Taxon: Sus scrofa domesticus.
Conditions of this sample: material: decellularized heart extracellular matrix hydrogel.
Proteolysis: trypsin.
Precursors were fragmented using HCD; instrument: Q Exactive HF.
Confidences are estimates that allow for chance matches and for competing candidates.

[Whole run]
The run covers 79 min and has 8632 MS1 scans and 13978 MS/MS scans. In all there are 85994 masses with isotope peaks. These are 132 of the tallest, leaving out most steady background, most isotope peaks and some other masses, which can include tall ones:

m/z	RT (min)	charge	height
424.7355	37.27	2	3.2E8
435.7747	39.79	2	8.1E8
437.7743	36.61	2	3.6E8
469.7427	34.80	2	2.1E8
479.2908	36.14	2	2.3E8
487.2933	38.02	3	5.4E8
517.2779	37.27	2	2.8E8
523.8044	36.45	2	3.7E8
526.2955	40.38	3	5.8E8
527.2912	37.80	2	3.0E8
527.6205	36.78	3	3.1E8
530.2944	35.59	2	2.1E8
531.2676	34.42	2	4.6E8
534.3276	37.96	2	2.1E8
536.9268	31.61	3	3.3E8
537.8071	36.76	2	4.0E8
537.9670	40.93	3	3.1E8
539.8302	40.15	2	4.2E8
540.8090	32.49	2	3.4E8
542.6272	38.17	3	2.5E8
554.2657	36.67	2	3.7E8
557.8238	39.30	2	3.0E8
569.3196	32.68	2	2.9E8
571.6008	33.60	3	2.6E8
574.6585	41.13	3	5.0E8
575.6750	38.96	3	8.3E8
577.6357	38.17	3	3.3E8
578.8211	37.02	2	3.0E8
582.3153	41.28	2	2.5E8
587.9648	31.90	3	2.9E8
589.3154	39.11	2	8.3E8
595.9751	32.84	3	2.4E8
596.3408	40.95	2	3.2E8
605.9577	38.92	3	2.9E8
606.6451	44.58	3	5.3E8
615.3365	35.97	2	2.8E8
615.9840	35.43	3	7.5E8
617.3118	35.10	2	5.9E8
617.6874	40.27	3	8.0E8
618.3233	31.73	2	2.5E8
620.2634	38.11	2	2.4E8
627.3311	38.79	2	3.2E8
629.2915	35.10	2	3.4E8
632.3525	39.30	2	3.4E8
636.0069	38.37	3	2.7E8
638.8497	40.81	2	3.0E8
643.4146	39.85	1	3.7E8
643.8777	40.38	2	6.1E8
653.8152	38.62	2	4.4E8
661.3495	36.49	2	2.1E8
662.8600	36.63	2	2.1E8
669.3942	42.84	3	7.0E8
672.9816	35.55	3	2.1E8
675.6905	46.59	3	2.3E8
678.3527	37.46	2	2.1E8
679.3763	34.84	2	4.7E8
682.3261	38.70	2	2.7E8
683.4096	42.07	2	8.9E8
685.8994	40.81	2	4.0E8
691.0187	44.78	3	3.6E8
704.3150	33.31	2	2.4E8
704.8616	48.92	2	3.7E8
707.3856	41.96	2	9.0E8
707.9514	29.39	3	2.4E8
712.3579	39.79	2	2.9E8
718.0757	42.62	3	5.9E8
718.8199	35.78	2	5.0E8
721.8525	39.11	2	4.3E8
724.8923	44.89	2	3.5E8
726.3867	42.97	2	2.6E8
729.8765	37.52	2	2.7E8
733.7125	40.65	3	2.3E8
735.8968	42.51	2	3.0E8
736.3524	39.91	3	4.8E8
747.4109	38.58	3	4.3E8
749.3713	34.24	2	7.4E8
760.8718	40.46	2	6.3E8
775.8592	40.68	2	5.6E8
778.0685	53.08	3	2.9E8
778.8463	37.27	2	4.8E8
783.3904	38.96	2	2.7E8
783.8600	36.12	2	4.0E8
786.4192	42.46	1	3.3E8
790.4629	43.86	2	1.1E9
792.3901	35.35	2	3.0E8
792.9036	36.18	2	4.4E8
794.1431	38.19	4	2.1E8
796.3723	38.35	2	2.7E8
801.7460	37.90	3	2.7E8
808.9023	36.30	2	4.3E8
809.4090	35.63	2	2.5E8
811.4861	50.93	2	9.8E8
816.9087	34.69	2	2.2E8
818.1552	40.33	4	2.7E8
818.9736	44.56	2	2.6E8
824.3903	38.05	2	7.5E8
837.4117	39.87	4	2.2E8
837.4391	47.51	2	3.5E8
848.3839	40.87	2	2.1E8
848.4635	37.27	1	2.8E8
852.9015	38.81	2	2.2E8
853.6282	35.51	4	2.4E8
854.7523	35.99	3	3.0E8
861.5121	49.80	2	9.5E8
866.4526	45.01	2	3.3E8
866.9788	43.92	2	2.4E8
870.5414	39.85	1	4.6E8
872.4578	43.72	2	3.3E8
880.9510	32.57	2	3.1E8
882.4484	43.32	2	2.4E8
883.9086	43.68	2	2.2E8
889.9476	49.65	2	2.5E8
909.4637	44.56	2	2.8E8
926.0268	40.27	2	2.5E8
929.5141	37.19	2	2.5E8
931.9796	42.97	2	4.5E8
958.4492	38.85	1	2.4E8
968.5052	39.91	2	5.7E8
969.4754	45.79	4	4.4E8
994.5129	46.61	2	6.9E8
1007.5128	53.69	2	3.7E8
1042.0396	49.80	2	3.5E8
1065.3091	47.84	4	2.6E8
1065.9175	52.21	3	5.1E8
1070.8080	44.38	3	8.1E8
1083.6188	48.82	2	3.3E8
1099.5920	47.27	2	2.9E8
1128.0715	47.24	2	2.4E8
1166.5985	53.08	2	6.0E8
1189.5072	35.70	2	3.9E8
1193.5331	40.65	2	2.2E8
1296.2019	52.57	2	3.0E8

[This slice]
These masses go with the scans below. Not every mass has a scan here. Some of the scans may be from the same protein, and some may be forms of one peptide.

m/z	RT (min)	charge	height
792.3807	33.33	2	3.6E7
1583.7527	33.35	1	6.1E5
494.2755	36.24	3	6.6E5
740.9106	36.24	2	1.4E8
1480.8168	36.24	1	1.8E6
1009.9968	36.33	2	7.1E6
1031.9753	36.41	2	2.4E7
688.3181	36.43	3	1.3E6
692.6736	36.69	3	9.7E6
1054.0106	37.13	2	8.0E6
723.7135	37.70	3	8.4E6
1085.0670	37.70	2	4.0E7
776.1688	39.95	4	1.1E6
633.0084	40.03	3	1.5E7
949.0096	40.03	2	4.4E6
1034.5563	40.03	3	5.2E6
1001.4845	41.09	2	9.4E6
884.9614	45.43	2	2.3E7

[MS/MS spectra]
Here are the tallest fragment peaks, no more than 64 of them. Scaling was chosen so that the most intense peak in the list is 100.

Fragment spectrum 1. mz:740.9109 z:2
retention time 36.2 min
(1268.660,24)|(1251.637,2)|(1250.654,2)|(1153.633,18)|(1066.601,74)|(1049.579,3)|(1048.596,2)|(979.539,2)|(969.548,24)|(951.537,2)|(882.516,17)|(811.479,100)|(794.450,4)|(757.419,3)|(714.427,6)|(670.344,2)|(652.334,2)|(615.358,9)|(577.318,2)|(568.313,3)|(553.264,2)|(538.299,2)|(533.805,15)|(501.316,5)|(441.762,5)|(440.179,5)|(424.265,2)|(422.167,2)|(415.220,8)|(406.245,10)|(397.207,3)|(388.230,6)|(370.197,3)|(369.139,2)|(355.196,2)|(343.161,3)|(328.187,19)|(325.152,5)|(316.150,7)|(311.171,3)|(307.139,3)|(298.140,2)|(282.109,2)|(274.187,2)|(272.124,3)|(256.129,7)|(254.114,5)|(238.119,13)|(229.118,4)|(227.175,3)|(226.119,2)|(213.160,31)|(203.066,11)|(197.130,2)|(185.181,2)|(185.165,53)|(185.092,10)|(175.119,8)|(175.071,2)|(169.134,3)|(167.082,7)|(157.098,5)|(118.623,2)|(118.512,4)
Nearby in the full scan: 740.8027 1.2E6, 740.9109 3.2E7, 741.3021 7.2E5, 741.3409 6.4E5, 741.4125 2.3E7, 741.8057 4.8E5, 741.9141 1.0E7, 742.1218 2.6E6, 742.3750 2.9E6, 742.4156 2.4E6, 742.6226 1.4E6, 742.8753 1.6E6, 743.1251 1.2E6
Peak identities: y1+ at 175.12, y2+ at 274.19, y3+ at 388.23, y4+ at 501.32, y5+ at 615.36, y6+ at 714.43, y7+ at 811.48, y7++ at 406.25, y8+ at 882.52, y8++ at 441.76, y9+ at 969.55, y10+ at 1066.60, y10++ at 533.81, y11+ at 1153.63, y11++ at 577.32, y12+ at 1268.66, b2+ at 213.16, b3+ at 328.19, b4+ at 415.22, b7+ at 670.34, y7-NH3+ at 794.45, y9-H2O+ at 951.54, y10-H2O+ at 1048.60, y10-NH3+ at 1049.58, y11-H2O++ at 568.31, y12-H2O+ at 1250.65, y12-NH3+ at 1251.64, b4-H2O+ at 397.21, b7-H2O+ at 652.33, a2+ at 185.17, int SP-CO at 157.10, int SP-H2O at 167.08, int PV-CO at 169.13, int DS-CO at 175.07, int SP at 185.09, int PV at 197.13, int DS at 203.07, int LD at 229.12, int PSA-H2O at 238.12, int SPS-H2O at 254.11, int PSA at 256.13, int SPS at 272.12, int LDS-H2O at 298.14, int PVN at 311.17, int LDS at 316.15, int SPSA at 343.16, int SAPV at 355.20, int PVNLN at 538.30
Rank 1: VLDSPSAPVNLNVR - high
From: Titin (A0A8D0P1X1)

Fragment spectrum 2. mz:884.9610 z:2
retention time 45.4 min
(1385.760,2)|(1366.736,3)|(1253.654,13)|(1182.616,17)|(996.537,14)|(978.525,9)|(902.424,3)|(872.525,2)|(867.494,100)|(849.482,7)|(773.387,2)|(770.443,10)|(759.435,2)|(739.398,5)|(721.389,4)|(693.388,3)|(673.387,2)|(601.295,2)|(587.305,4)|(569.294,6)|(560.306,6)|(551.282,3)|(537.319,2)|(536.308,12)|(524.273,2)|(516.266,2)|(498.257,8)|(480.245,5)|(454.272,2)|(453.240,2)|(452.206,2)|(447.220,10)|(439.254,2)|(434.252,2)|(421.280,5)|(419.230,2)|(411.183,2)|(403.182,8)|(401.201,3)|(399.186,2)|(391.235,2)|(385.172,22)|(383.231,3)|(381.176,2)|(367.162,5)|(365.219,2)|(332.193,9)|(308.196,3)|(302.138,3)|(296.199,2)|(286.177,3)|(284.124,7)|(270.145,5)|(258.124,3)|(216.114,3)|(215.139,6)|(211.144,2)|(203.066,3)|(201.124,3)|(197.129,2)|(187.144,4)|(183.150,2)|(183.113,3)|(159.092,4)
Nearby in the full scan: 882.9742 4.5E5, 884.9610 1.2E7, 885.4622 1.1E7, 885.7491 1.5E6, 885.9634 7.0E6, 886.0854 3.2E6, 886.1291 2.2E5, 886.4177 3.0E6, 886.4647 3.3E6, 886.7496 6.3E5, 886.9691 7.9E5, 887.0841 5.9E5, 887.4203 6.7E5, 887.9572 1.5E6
Peak identities: y4+ at 332.19, y5+ at 447.22, y6+ at 560.31, y7+ at 673.39, y8+ at 770.44, y9+ at 867.49, y9++ at 434.25, y10+ at 996.54, y11+ at 1182.62, y12+ at 1253.65, y13+ at 1366.74, b2+ at 203.07, b3+ at 302.14, b4+ at 403.18, b5+ at 516.27, b6+ at 587.31, b7+ at 773.39, b8+ at 902.42, y2-NH3+ at 201.12, y9-H2O+ at 849.48, y10-H2O+ at 978.53, b3-H2O+ at 284.12, b4-H2O+ at 385.17, b5-H2O+ at 498.26, b6-H2O+ at 569.29, int PL-CO at 183.15, int TL-CO at 187.14, int TL-H2O at 197.13, int PL at 211.14, int TL at 215.14, int AW at 258.12, int TLA at 286.18, int PPL at 308.20, int PPLI at 421.28, int PLID at 439.25, int PPLID at 536.31, immonium W at 159.09
Rank 1: DSVTLAWEPPLIDGGAK - high
From: Titin (A0A8D0P1X1)

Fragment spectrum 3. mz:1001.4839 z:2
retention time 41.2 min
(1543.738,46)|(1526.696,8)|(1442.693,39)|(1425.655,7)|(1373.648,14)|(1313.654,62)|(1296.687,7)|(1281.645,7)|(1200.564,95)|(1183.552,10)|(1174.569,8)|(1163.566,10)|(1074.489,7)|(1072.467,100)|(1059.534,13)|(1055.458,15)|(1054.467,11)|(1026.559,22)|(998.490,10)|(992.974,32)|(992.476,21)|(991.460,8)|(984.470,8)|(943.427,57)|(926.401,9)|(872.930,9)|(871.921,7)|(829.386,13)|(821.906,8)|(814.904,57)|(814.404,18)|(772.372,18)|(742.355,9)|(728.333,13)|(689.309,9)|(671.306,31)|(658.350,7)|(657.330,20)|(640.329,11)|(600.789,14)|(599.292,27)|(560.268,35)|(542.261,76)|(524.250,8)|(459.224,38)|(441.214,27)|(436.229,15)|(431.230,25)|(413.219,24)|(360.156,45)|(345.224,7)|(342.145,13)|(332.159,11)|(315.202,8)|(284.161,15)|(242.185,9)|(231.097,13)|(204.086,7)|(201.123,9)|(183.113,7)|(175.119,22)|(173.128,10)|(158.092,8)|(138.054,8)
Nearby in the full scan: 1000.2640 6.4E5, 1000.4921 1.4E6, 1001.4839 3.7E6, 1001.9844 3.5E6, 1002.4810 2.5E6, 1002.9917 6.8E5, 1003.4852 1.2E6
Peak identities: y1+ at 175.12, y3+ at 436.23, y4+ at 599.29, y5+ at 728.33, y6+ at 829.39, y7+ at 943.43, y8+ at 1072.47, y9+ at 1200.56, y9++ at 600.79, y10+ at 1313.65, y10++ at 657.33, y11+ at 1442.69, y12+ at 1543.74, y12++ at 772.37, y13++ at 821.91, b3+ at 360.16, b4+ at 459.22, b5+ at 560.27, b6+ at 689.31, b9+ at 1059.53, y1-NH3+ at 158.09, y7-NH3+ at 926.40, y8-H2O+ at 1054.47, y9-NH3+ at 1183.55, y11-NH3+ at 1425.66, y12-NH3+ at 1526.70, b3-H2O+ at 342.15, b4-H2O+ at 441.21, b5-H2O+ at 542.26, b6-H2O+ at 671.31, a3+ at 332.16, a4+ at 431.23, prec-H2O++ at 992.48, prec-NH3++ at 992.97, int TV-CO at 173.13, int TV-H2O at 183.11, int TV at 201.12, int TE at 231.10, int LK at 242.19
Rank 1: (-17.03)-QFTVTELKENTEYNFR - high
From: Titin (A0A8D0P1X1)

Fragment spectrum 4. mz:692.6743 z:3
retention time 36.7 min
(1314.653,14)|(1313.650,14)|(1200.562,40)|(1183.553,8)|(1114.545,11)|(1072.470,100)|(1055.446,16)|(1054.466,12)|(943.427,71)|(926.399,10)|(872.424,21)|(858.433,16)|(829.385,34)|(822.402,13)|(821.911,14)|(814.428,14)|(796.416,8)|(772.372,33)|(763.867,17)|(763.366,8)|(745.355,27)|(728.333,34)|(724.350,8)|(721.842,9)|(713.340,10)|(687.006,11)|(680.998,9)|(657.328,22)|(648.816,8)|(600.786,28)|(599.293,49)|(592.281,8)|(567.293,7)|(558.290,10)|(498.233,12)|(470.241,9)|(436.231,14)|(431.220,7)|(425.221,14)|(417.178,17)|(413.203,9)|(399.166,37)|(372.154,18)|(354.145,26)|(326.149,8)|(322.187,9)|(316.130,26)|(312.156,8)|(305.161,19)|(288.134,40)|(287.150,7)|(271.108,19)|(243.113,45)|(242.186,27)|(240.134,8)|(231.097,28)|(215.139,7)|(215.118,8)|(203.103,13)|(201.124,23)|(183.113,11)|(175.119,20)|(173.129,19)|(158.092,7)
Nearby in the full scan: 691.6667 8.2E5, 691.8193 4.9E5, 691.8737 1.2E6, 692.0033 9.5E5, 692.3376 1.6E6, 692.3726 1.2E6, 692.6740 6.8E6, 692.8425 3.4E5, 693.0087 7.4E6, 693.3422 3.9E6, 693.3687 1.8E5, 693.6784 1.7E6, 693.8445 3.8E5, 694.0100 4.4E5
Relative to scan 3, this peptide measures about 74.05 Da heavier. The peaks in common include scan 3's y7+, y8+, y9+, y9++, y10+, y10++, y12++ and y13++. Moved by the same mass: scan 3's b6+ to 763.37.
Peak identities: y1+ at 175.12, y2+ at 322.19, y3+ at 436.23, y4+ at 599.29, y5+ at 728.33, y6+ at 829.39, y7+ at 943.43, y8+ at 1072.47, y9+ at 1200.56, y9++ at 600.79, y10+ at 1313.65, y10++ at 657.33, y11++ at 721.84, y12++ at 772.37, y13++ at 821.91, y14++ at 872.42, b6+ at 763.37, b9++ at 567.29, y7-NH3+ at 926.40, y8-H2O+ at 1054.47, y8-NH3+ at 1055.45, y10-NH3++ at 648.82, y11-NH3++ at 713.34, y12-NH3++ at 763.87, b2-NH3+ at 316.13, b3-NH3+ at 417.18, b6-H2O+ at 745.36, b7-H2O+ at 858.43, b9-H2O++ at 558.29, a1+ at 158.09, a2+ at 305.16, prec-NH3+++ at 687.01, int TV-CO at 173.13, int TV-H2O at 183.11, int TV at 201.12, int TE-CO at 203.10, int TE at 231.10, int LK at 242.19, y10+ M+1 at 1314.65
Rank 1: (+57.02)-QFTVTELKENTEYNFR - low
From: Titin (A0A8D0P1X1), if the peptide is right

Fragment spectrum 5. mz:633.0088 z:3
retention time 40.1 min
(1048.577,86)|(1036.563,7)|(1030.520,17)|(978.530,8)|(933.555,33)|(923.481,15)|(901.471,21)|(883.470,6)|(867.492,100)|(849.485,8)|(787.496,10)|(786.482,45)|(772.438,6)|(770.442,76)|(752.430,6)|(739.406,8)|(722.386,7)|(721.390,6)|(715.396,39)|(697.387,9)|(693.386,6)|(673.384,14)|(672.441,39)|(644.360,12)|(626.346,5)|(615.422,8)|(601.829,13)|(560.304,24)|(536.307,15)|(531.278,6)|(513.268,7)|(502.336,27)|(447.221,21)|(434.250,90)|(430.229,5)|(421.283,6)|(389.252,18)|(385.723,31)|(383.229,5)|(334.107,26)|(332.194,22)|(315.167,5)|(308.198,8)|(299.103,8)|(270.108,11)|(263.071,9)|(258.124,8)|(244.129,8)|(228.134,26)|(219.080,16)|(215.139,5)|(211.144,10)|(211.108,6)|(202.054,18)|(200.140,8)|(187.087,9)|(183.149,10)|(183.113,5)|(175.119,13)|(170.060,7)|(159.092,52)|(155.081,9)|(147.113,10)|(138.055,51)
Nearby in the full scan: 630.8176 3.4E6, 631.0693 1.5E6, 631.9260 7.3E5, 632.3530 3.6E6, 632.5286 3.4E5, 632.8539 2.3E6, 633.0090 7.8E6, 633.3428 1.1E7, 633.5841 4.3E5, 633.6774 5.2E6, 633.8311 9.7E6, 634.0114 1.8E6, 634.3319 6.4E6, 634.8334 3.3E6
Against scan 2, the neutral mass is about 128.10 Da heavier. The peaks in common include that scan's y4+, y5+, y6+, y7+, y8+, y9+ and y9++. Moved by the same mass: scan 2's b3+ to 430.23 (b4+ here), b4+ to 531.28 (b5+ here), b5+ to 644.36 (b6+ here), b6+ to 715.40 (b7+ here), b7+ to 901.47 (b8+ here).
Peak identities: y1+ at 147.11, y4+ at 332.19, y5+ at 447.22, y6+ at 560.30, y7+ at 673.38, y8+ at 770.44, y8++ at 385.72, y9+ at 867.49, y9++ at 434.25, b2+ at 244.13, b4+ at 430.23, b5+ at 531.28, b6+ at 644.36, b7+ at 715.40, b8+ at 901.47, b9+ at 1030.52, y2-H2O+ at 200.14, y4-NH3+ at 315.17, y8-H2O+ at 752.43, y9-H2O+ at 849.49, y10-H2O+ at 978.53, b5-H2O+ at 513.27, b6-H2O+ at 626.35, b7-H2O+ at 697.39, b8-H2O+ at 883.47, int PL-CO at 183.15, int PL at 211.14, int TL at 215.14, int AW at 258.12, int PPL at 308.20, int PPLI at 421.28, int PPLID at 536.31, immonium W at 159.09
Rank 1: KDSVTLAWEPPLIDGGAK - high
From: Titin (A0A8D0P1X1)
Probably mixed in: AM(+15.99)DFNGILTIR, charge 2, m/z 633.83; its peaks: y1+ at 175.12, b2+ at 219.08, b3+ at 334.11, y3+ at 389.25, y4+ at 502.34, y5+ at 615.42, y6+ at 672.44, y7+ at 786.48, y8+ at 933.56, y9+ at 1048.58

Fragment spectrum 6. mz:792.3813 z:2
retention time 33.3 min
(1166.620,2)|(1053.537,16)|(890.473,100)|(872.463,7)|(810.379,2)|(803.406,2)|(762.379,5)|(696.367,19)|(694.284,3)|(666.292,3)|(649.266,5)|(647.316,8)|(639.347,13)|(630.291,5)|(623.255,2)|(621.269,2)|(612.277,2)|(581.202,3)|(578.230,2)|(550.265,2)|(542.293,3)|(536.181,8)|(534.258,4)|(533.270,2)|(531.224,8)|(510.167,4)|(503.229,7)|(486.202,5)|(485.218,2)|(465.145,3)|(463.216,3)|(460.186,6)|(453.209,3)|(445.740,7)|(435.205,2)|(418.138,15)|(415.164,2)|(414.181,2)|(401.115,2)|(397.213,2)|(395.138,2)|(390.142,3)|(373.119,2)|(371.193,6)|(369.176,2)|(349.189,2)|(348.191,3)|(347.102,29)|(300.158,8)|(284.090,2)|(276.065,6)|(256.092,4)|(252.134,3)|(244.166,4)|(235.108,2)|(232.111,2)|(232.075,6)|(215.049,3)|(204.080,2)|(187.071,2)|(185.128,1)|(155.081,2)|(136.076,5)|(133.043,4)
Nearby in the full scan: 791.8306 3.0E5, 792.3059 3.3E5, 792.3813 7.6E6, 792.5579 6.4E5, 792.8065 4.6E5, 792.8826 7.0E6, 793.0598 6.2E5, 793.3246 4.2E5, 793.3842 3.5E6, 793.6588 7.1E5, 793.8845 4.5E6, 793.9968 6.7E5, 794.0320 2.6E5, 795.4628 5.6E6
Peak identities: y2+ at 244.17, y5+ at 542.29, y6+ at 639.35, y7+ at 696.37, y8++ at 397.21, y9+ at 890.47, y9++ at 445.74, y10+ at 1053.54, y11+ at 1166.62, b2+ at 232.08, b3+ at 347.10, b4+ at 418.14, b5+ at 531.22, b6+ at 694.28, y9-H2O+ at 872.46, a2+ at 204.08, a4+ at 390.14, a5+ at 503.23, a6+ at 666.29, int PG at 155.08, int AL at 185.13, int DA at 187.07, int PPG at 252.13, int C(+57.02)D at 276.07, int DAL at 300.16, int ALY at 348.19, int PPGP at 349.19, int C(+57.02)DAL at 460.19, int DALY at 463.22, int PPGPPS at 533.27, int PGPPSN at 550.27, immonium C(cam) at 133.04, immonium Y at 136.08
Rank 1: AC(+57.02)DALYPPGPPSNPK - high
From: Titin (A0A8D0P1X1)

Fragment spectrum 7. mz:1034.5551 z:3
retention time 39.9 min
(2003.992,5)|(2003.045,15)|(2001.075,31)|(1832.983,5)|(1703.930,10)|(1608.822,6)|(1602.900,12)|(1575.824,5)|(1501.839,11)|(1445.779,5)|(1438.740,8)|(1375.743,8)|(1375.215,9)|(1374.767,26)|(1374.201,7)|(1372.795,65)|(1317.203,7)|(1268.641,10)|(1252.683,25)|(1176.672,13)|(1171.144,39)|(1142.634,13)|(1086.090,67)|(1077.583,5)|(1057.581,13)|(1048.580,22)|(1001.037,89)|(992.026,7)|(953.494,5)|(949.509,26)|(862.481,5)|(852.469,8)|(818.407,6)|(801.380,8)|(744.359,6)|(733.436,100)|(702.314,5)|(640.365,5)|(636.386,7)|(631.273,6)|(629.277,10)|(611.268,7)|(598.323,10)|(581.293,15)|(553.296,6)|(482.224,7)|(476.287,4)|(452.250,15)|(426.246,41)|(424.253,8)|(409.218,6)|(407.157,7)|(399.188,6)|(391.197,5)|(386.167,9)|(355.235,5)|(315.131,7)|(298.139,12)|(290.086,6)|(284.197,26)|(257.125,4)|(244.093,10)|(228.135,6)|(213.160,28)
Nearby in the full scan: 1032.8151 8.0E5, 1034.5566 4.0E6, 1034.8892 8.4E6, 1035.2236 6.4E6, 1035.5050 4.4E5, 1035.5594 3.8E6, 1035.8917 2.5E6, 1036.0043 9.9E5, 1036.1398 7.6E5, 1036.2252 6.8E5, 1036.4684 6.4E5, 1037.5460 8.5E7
Peak identities: y4+ at 426.25, y6+ at 636.39, y7+ at 733.44, y8+ at 862.48, y9+ at 949.51, y10+ at 1048.58, y11+ at 1176.67, y13+ at 1372.80, y14+ at 1501.84, y15+ at 1602.90, y16+ at 1703.93, y16++ at 852.47, y17+ at 1832.98, y19+ at 2001.08, y19++ at 1001.04, y20++ at 1057.58, y21++ at 1086.09, y22++ at 1142.63, y23++ at 1171.14, y24++ at 1252.68, y25++ at 1317.20, y26++ at 1374.20, b2+ at 213.16, b3+ at 284.20, b4+ at 355.24, b6+ at 598.32, b8+ at 818.41, y4-NH3+ at 409.22, y19-H2O++ at 992.03, y21-NH3++ at 1077.58, b5-NH3+ at 452.25, b6-NH3+ at 581.29, b7-NH3+ at 744.36, b8-NH3+ at 801.38, int GIG at 228.14, int NE at 244.09, int AAN at 257.13, int PAE at 298.14, int ANE at 315.13, int AANE at 386.17, int YGIG at 391.20, int PAET at 399.19, int NEY at 407.16, int PAETTE at 629.28, int PVKVSE at 640.37
Rank 1: VLAANEYGIGLPAETTEPVKVSEPPLPPGR - high
From: Titin (A0A8D0P1X1)

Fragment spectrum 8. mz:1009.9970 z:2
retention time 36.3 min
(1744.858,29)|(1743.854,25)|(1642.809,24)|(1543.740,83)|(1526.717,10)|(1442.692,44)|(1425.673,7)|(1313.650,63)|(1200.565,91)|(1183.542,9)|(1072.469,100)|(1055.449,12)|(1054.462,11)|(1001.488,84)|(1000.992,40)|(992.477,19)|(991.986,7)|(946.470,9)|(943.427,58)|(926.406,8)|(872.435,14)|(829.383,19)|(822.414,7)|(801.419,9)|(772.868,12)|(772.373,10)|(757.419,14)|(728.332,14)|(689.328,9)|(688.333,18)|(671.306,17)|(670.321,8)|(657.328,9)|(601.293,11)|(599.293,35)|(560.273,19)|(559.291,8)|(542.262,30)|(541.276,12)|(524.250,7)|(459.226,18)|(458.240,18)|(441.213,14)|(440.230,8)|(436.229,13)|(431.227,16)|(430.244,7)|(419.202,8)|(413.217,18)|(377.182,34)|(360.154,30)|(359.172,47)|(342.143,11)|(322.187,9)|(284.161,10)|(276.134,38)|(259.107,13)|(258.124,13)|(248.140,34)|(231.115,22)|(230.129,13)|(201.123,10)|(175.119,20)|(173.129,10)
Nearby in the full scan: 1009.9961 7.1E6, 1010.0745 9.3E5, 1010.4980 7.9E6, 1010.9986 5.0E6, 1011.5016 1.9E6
Against scan 3, the neutral mass is about 17.03 Da heavier. The peaks in common include scan 3's y7+, y8+, y9+, y10+, y10++, y11+, y12+ and y12++. Shifted by that mass: scan 3's b3+ to 377.18.
Peak identities: y1+ at 175.12, y2+ at 322.19, y3+ at 436.23, y4+ at 599.29, y5+ at 728.33, y6+ at 829.38, y7+ at 943.43, y8+ at 1072.47, y9+ at 1200.57, y10+ at 1313.65, y10++ at 657.33, y11+ at 1442.69, y12+ at 1543.74, y12++ at 772.37, y13+ at 1642.81, y14+ at 1743.85, y14++ at 872.44, b2+ at 276.13, b3+ at 377.18, y3-NH3+ at 419.20, y7-NH3+ at 926.41, y8-H2O+ at 1054.46, y8-NH3+ at 1055.45, y9-NH3+ at 1183.54, y11-NH3+ at 1425.67, y12-NH3+ at 1526.72, b2-H2O+ at 258.12, b2-NH3+ at 259.11, b3-H2O+ at 359.17, b3-NH3+ at 360.15, b4-H2O+ at 458.24, b4-NH3+ at 459.23, b5-H2O+ at 559.29, b5-NH3+ at 560.27, b6-H2O+ at 688.33, b7-H2O+ at 801.42, a2+ at 248.14, prec-H2O++ at 1000.99, prec-NH3++ at 1001.49, int TV-CO at 173.13, int TV at 201.12, y12++ M+1 at 772.87, y14+ M+1 at 1744.86
Rank 1: QFTVTELKENTEYNFR - high
From: Titin (A0A8D0P1X1)

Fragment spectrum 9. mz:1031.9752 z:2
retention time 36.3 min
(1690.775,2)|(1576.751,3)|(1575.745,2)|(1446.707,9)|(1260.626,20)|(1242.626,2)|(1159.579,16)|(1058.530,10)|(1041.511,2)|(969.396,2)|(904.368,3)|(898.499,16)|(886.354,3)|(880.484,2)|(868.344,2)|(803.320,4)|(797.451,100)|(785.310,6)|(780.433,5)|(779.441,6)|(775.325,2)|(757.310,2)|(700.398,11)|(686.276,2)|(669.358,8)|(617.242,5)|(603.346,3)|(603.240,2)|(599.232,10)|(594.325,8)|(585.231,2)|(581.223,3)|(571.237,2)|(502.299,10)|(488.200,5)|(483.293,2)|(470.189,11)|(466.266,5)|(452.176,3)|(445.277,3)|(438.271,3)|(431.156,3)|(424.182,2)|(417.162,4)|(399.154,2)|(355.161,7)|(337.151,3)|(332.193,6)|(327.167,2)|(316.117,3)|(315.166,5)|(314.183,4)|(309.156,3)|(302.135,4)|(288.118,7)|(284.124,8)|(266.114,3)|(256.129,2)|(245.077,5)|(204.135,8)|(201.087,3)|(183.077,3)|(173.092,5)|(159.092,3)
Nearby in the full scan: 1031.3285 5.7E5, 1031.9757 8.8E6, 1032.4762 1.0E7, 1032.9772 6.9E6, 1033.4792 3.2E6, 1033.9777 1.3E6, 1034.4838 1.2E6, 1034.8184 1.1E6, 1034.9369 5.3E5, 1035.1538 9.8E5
Peak identities: y2+ at 204.14, y3+ at 332.19, y4+ at 445.28, y5+ at 502.30, y6+ at 603.35, y7+ at 700.40, y8+ at 797.45, y9+ at 898.50, y10+ at 1058.53, y11+ at 1159.58, y12+ at 1260.63, y13+ at 1446.71, y14+ at 1575.75, y15+ at 1690.78, b2+ at 201.09, b3+ at 302.14, b5+ at 488.20, b6+ at 617.24, b7+ at 803.32, b8+ at 904.37, y3-H2O+ at 314.18, y3-NH3+ at 315.17, y8-H2O+ at 779.44, y8-NH3+ at 780.43, y9-H2O+ at 880.48, y10-NH3+ at 1041.51, y12-H2O+ at 1242.63, b2-H2O+ at 183.08, b3-H2O+ at 284.12, b4-H2O+ at 355.16, b5-H2O+ at 470.19, b6-H2O+ at 599.23, b7-H2O+ at 785.31, b8-H2O+ at 886.35, a2+ at 173.09, a7+ at 775.33, int DE at 245.08, int PTG at 256.13, int TAD at 288.12, int ADE at 316.12, int TADE at 417.16, int DEW at 431.16, int PPTGL at 466.27, int PPTGLQ at 594.33, immonium W at 159.09, y14+ M+1 at 1576.75
Rank 1: EATADEWTTC(+57.02)TPPTGLQGK - high
From: Titin (A0A8D0P1X1)

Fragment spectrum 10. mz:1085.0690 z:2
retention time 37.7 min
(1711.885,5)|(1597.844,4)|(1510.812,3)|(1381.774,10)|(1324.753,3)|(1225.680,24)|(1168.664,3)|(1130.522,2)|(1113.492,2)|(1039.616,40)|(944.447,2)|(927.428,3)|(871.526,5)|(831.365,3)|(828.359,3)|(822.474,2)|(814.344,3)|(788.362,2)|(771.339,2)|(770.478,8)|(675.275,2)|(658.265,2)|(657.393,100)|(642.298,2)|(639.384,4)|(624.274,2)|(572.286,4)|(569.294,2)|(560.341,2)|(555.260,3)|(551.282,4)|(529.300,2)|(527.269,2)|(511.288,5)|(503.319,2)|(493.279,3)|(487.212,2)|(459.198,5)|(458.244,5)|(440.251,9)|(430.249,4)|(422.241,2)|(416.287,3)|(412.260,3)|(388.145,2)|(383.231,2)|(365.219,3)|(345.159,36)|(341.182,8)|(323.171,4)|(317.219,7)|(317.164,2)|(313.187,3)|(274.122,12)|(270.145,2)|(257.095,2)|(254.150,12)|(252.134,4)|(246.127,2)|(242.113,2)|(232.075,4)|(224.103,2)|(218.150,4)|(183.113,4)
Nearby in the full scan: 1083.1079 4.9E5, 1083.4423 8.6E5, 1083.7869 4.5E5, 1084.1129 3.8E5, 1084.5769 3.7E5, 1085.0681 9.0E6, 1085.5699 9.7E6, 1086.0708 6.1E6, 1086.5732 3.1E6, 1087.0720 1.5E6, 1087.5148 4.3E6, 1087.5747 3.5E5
Peak identities: y2+ at 218.15, y3+ at 317.22, y4+ at 416.29, y5+ at 503.32, y6+ at 560.34, y7+ at 657.39, y8+ at 770.48, y9+ at 871.53, y11+ at 1039.62, y12+ at 1168.66, y13+ at 1225.68, y14+ at 1324.75, y15+ at 1381.77, y16+ at 1510.81, y17+ at 1597.84, y18+ at 1711.89, b2+ at 274.12, b3+ at 345.16, b4+ at 458.24, b5+ at 572.29, b7+ at 788.36, b9+ at 944.45, b11+ at 1130.52, y7-H2O+ at 639.38, b5-NH3+ at 555.26, b6-NH3+ at 642.30, b7-NH3+ at 771.34, b8-NH3+ at 828.36, b9-NH3+ at 927.43, b11-NH3+ at 1113.49, a2+ at 246.13, a3+ at 317.16, a4+ at 430.25, int PGS-H2O at 224.10, int C(+57.02)A at 232.08, int PGS at 242.11, int PAT-H2O at 252.13, int PAT at 270.15, int PGSV at 341.18, int PATI at 383.23, int NSEG at 388.15, int PGSVV at 440.25, int PGSVVA at 511.29
Rank 1: IC(+57.02)AINSEGVGEPATIPGSVVAK - high
From: Titin (A0A8D0P1X1)

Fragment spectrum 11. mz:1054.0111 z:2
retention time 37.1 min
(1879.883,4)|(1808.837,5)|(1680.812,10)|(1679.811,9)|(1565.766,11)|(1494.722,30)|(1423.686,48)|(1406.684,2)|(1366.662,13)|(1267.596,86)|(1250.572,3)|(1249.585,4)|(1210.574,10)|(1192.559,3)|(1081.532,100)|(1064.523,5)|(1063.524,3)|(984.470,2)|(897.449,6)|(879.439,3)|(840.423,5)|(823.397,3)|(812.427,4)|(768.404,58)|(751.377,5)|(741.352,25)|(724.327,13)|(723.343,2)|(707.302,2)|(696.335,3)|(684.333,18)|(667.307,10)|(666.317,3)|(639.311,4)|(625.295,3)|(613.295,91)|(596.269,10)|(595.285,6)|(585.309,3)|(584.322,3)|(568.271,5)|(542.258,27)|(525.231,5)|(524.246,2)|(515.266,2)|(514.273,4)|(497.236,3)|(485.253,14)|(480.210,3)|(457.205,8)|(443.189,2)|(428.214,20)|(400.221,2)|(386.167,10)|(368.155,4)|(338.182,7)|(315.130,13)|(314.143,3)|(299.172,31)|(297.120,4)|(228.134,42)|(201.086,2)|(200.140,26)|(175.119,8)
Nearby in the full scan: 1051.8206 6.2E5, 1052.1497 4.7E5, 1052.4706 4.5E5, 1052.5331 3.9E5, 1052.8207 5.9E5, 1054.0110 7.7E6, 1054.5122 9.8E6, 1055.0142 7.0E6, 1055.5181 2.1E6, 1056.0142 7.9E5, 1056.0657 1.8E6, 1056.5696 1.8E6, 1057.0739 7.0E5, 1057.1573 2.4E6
Peak identities: none
Rank 1: unassigned

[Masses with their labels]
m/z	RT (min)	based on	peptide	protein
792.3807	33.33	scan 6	AC(+57.02)DALYPPGPPSNPK	Titin (A0A8D0P1X1)
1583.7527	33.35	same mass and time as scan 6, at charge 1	AC(+57.02)DALYPPGPPSNPK	Titin (A0A8D0P1X1)
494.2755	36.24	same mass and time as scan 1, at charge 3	VLDSPSAPVNLNVR	Titin (A0A8D0P1X1)
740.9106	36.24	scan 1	VLDSPSAPVNLNVR	Titin (A0A8D0P1X1)
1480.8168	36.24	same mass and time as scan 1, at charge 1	VLDSPSAPVNLNVR	Titin (A0A8D0P1X1)
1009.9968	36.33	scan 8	QFTVTELKENTEYNFR	Titin (A0A8D0P1X1)
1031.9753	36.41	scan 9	EATADEWTTC(+57.02)TPPTGLQGK	Titin (A0A8D0P1X1)
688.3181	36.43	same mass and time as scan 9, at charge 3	EATADEWTTC(+57.02)TPPTGLQGK	Titin (A0A8D0P1X1)
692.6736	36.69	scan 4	(+57.02)-QFTVTELKENTEYNFR (uncertain)	Titin (A0A8D0P1X1), if the peptide is right
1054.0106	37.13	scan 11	unassigned	-
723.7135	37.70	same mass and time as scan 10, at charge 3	IC(+57.02)AINSEGVGEPATIPGSVVAK	Titin (A0A8D0P1X1)
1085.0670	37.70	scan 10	IC(+57.02)AINSEGVGEPATIPGSVVAK	Titin (A0A8D0P1X1)
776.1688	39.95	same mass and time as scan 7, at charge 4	VLAANEYGIGLPAETTEPVKVSEPPLPPGR	Titin (A0A8D0P1X1)
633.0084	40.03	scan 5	KDSVTLAWEPPLIDGGAK	Titin (A0A8D0P1X1)
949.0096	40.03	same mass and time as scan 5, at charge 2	KDSVTLAWEPPLIDGGAK	Titin (A0A8D0P1X1)
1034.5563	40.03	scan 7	VLAANEYGIGLPAETTEPVKVSEPPLPPGR	Titin (A0A8D0P1X1)
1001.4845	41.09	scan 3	(-17.03)-QFTVTELKENTEYNFR	Titin (A0A8D0P1X1)
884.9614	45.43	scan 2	DSVTLAWEPPLIDGGAK	Titin (A0A8D0P1X1)

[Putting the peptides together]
- Scans 1, 2, 3, 5, 6, 7, 8, 9 and 10: 8 peptides of Titin (A0A8D0P1X1). These scans cover residues 18604-18618, 18651-18707, 18803-18816, 18820-18837 and 18880-18909 of its 27034 residues. Scan 4 may belong here too.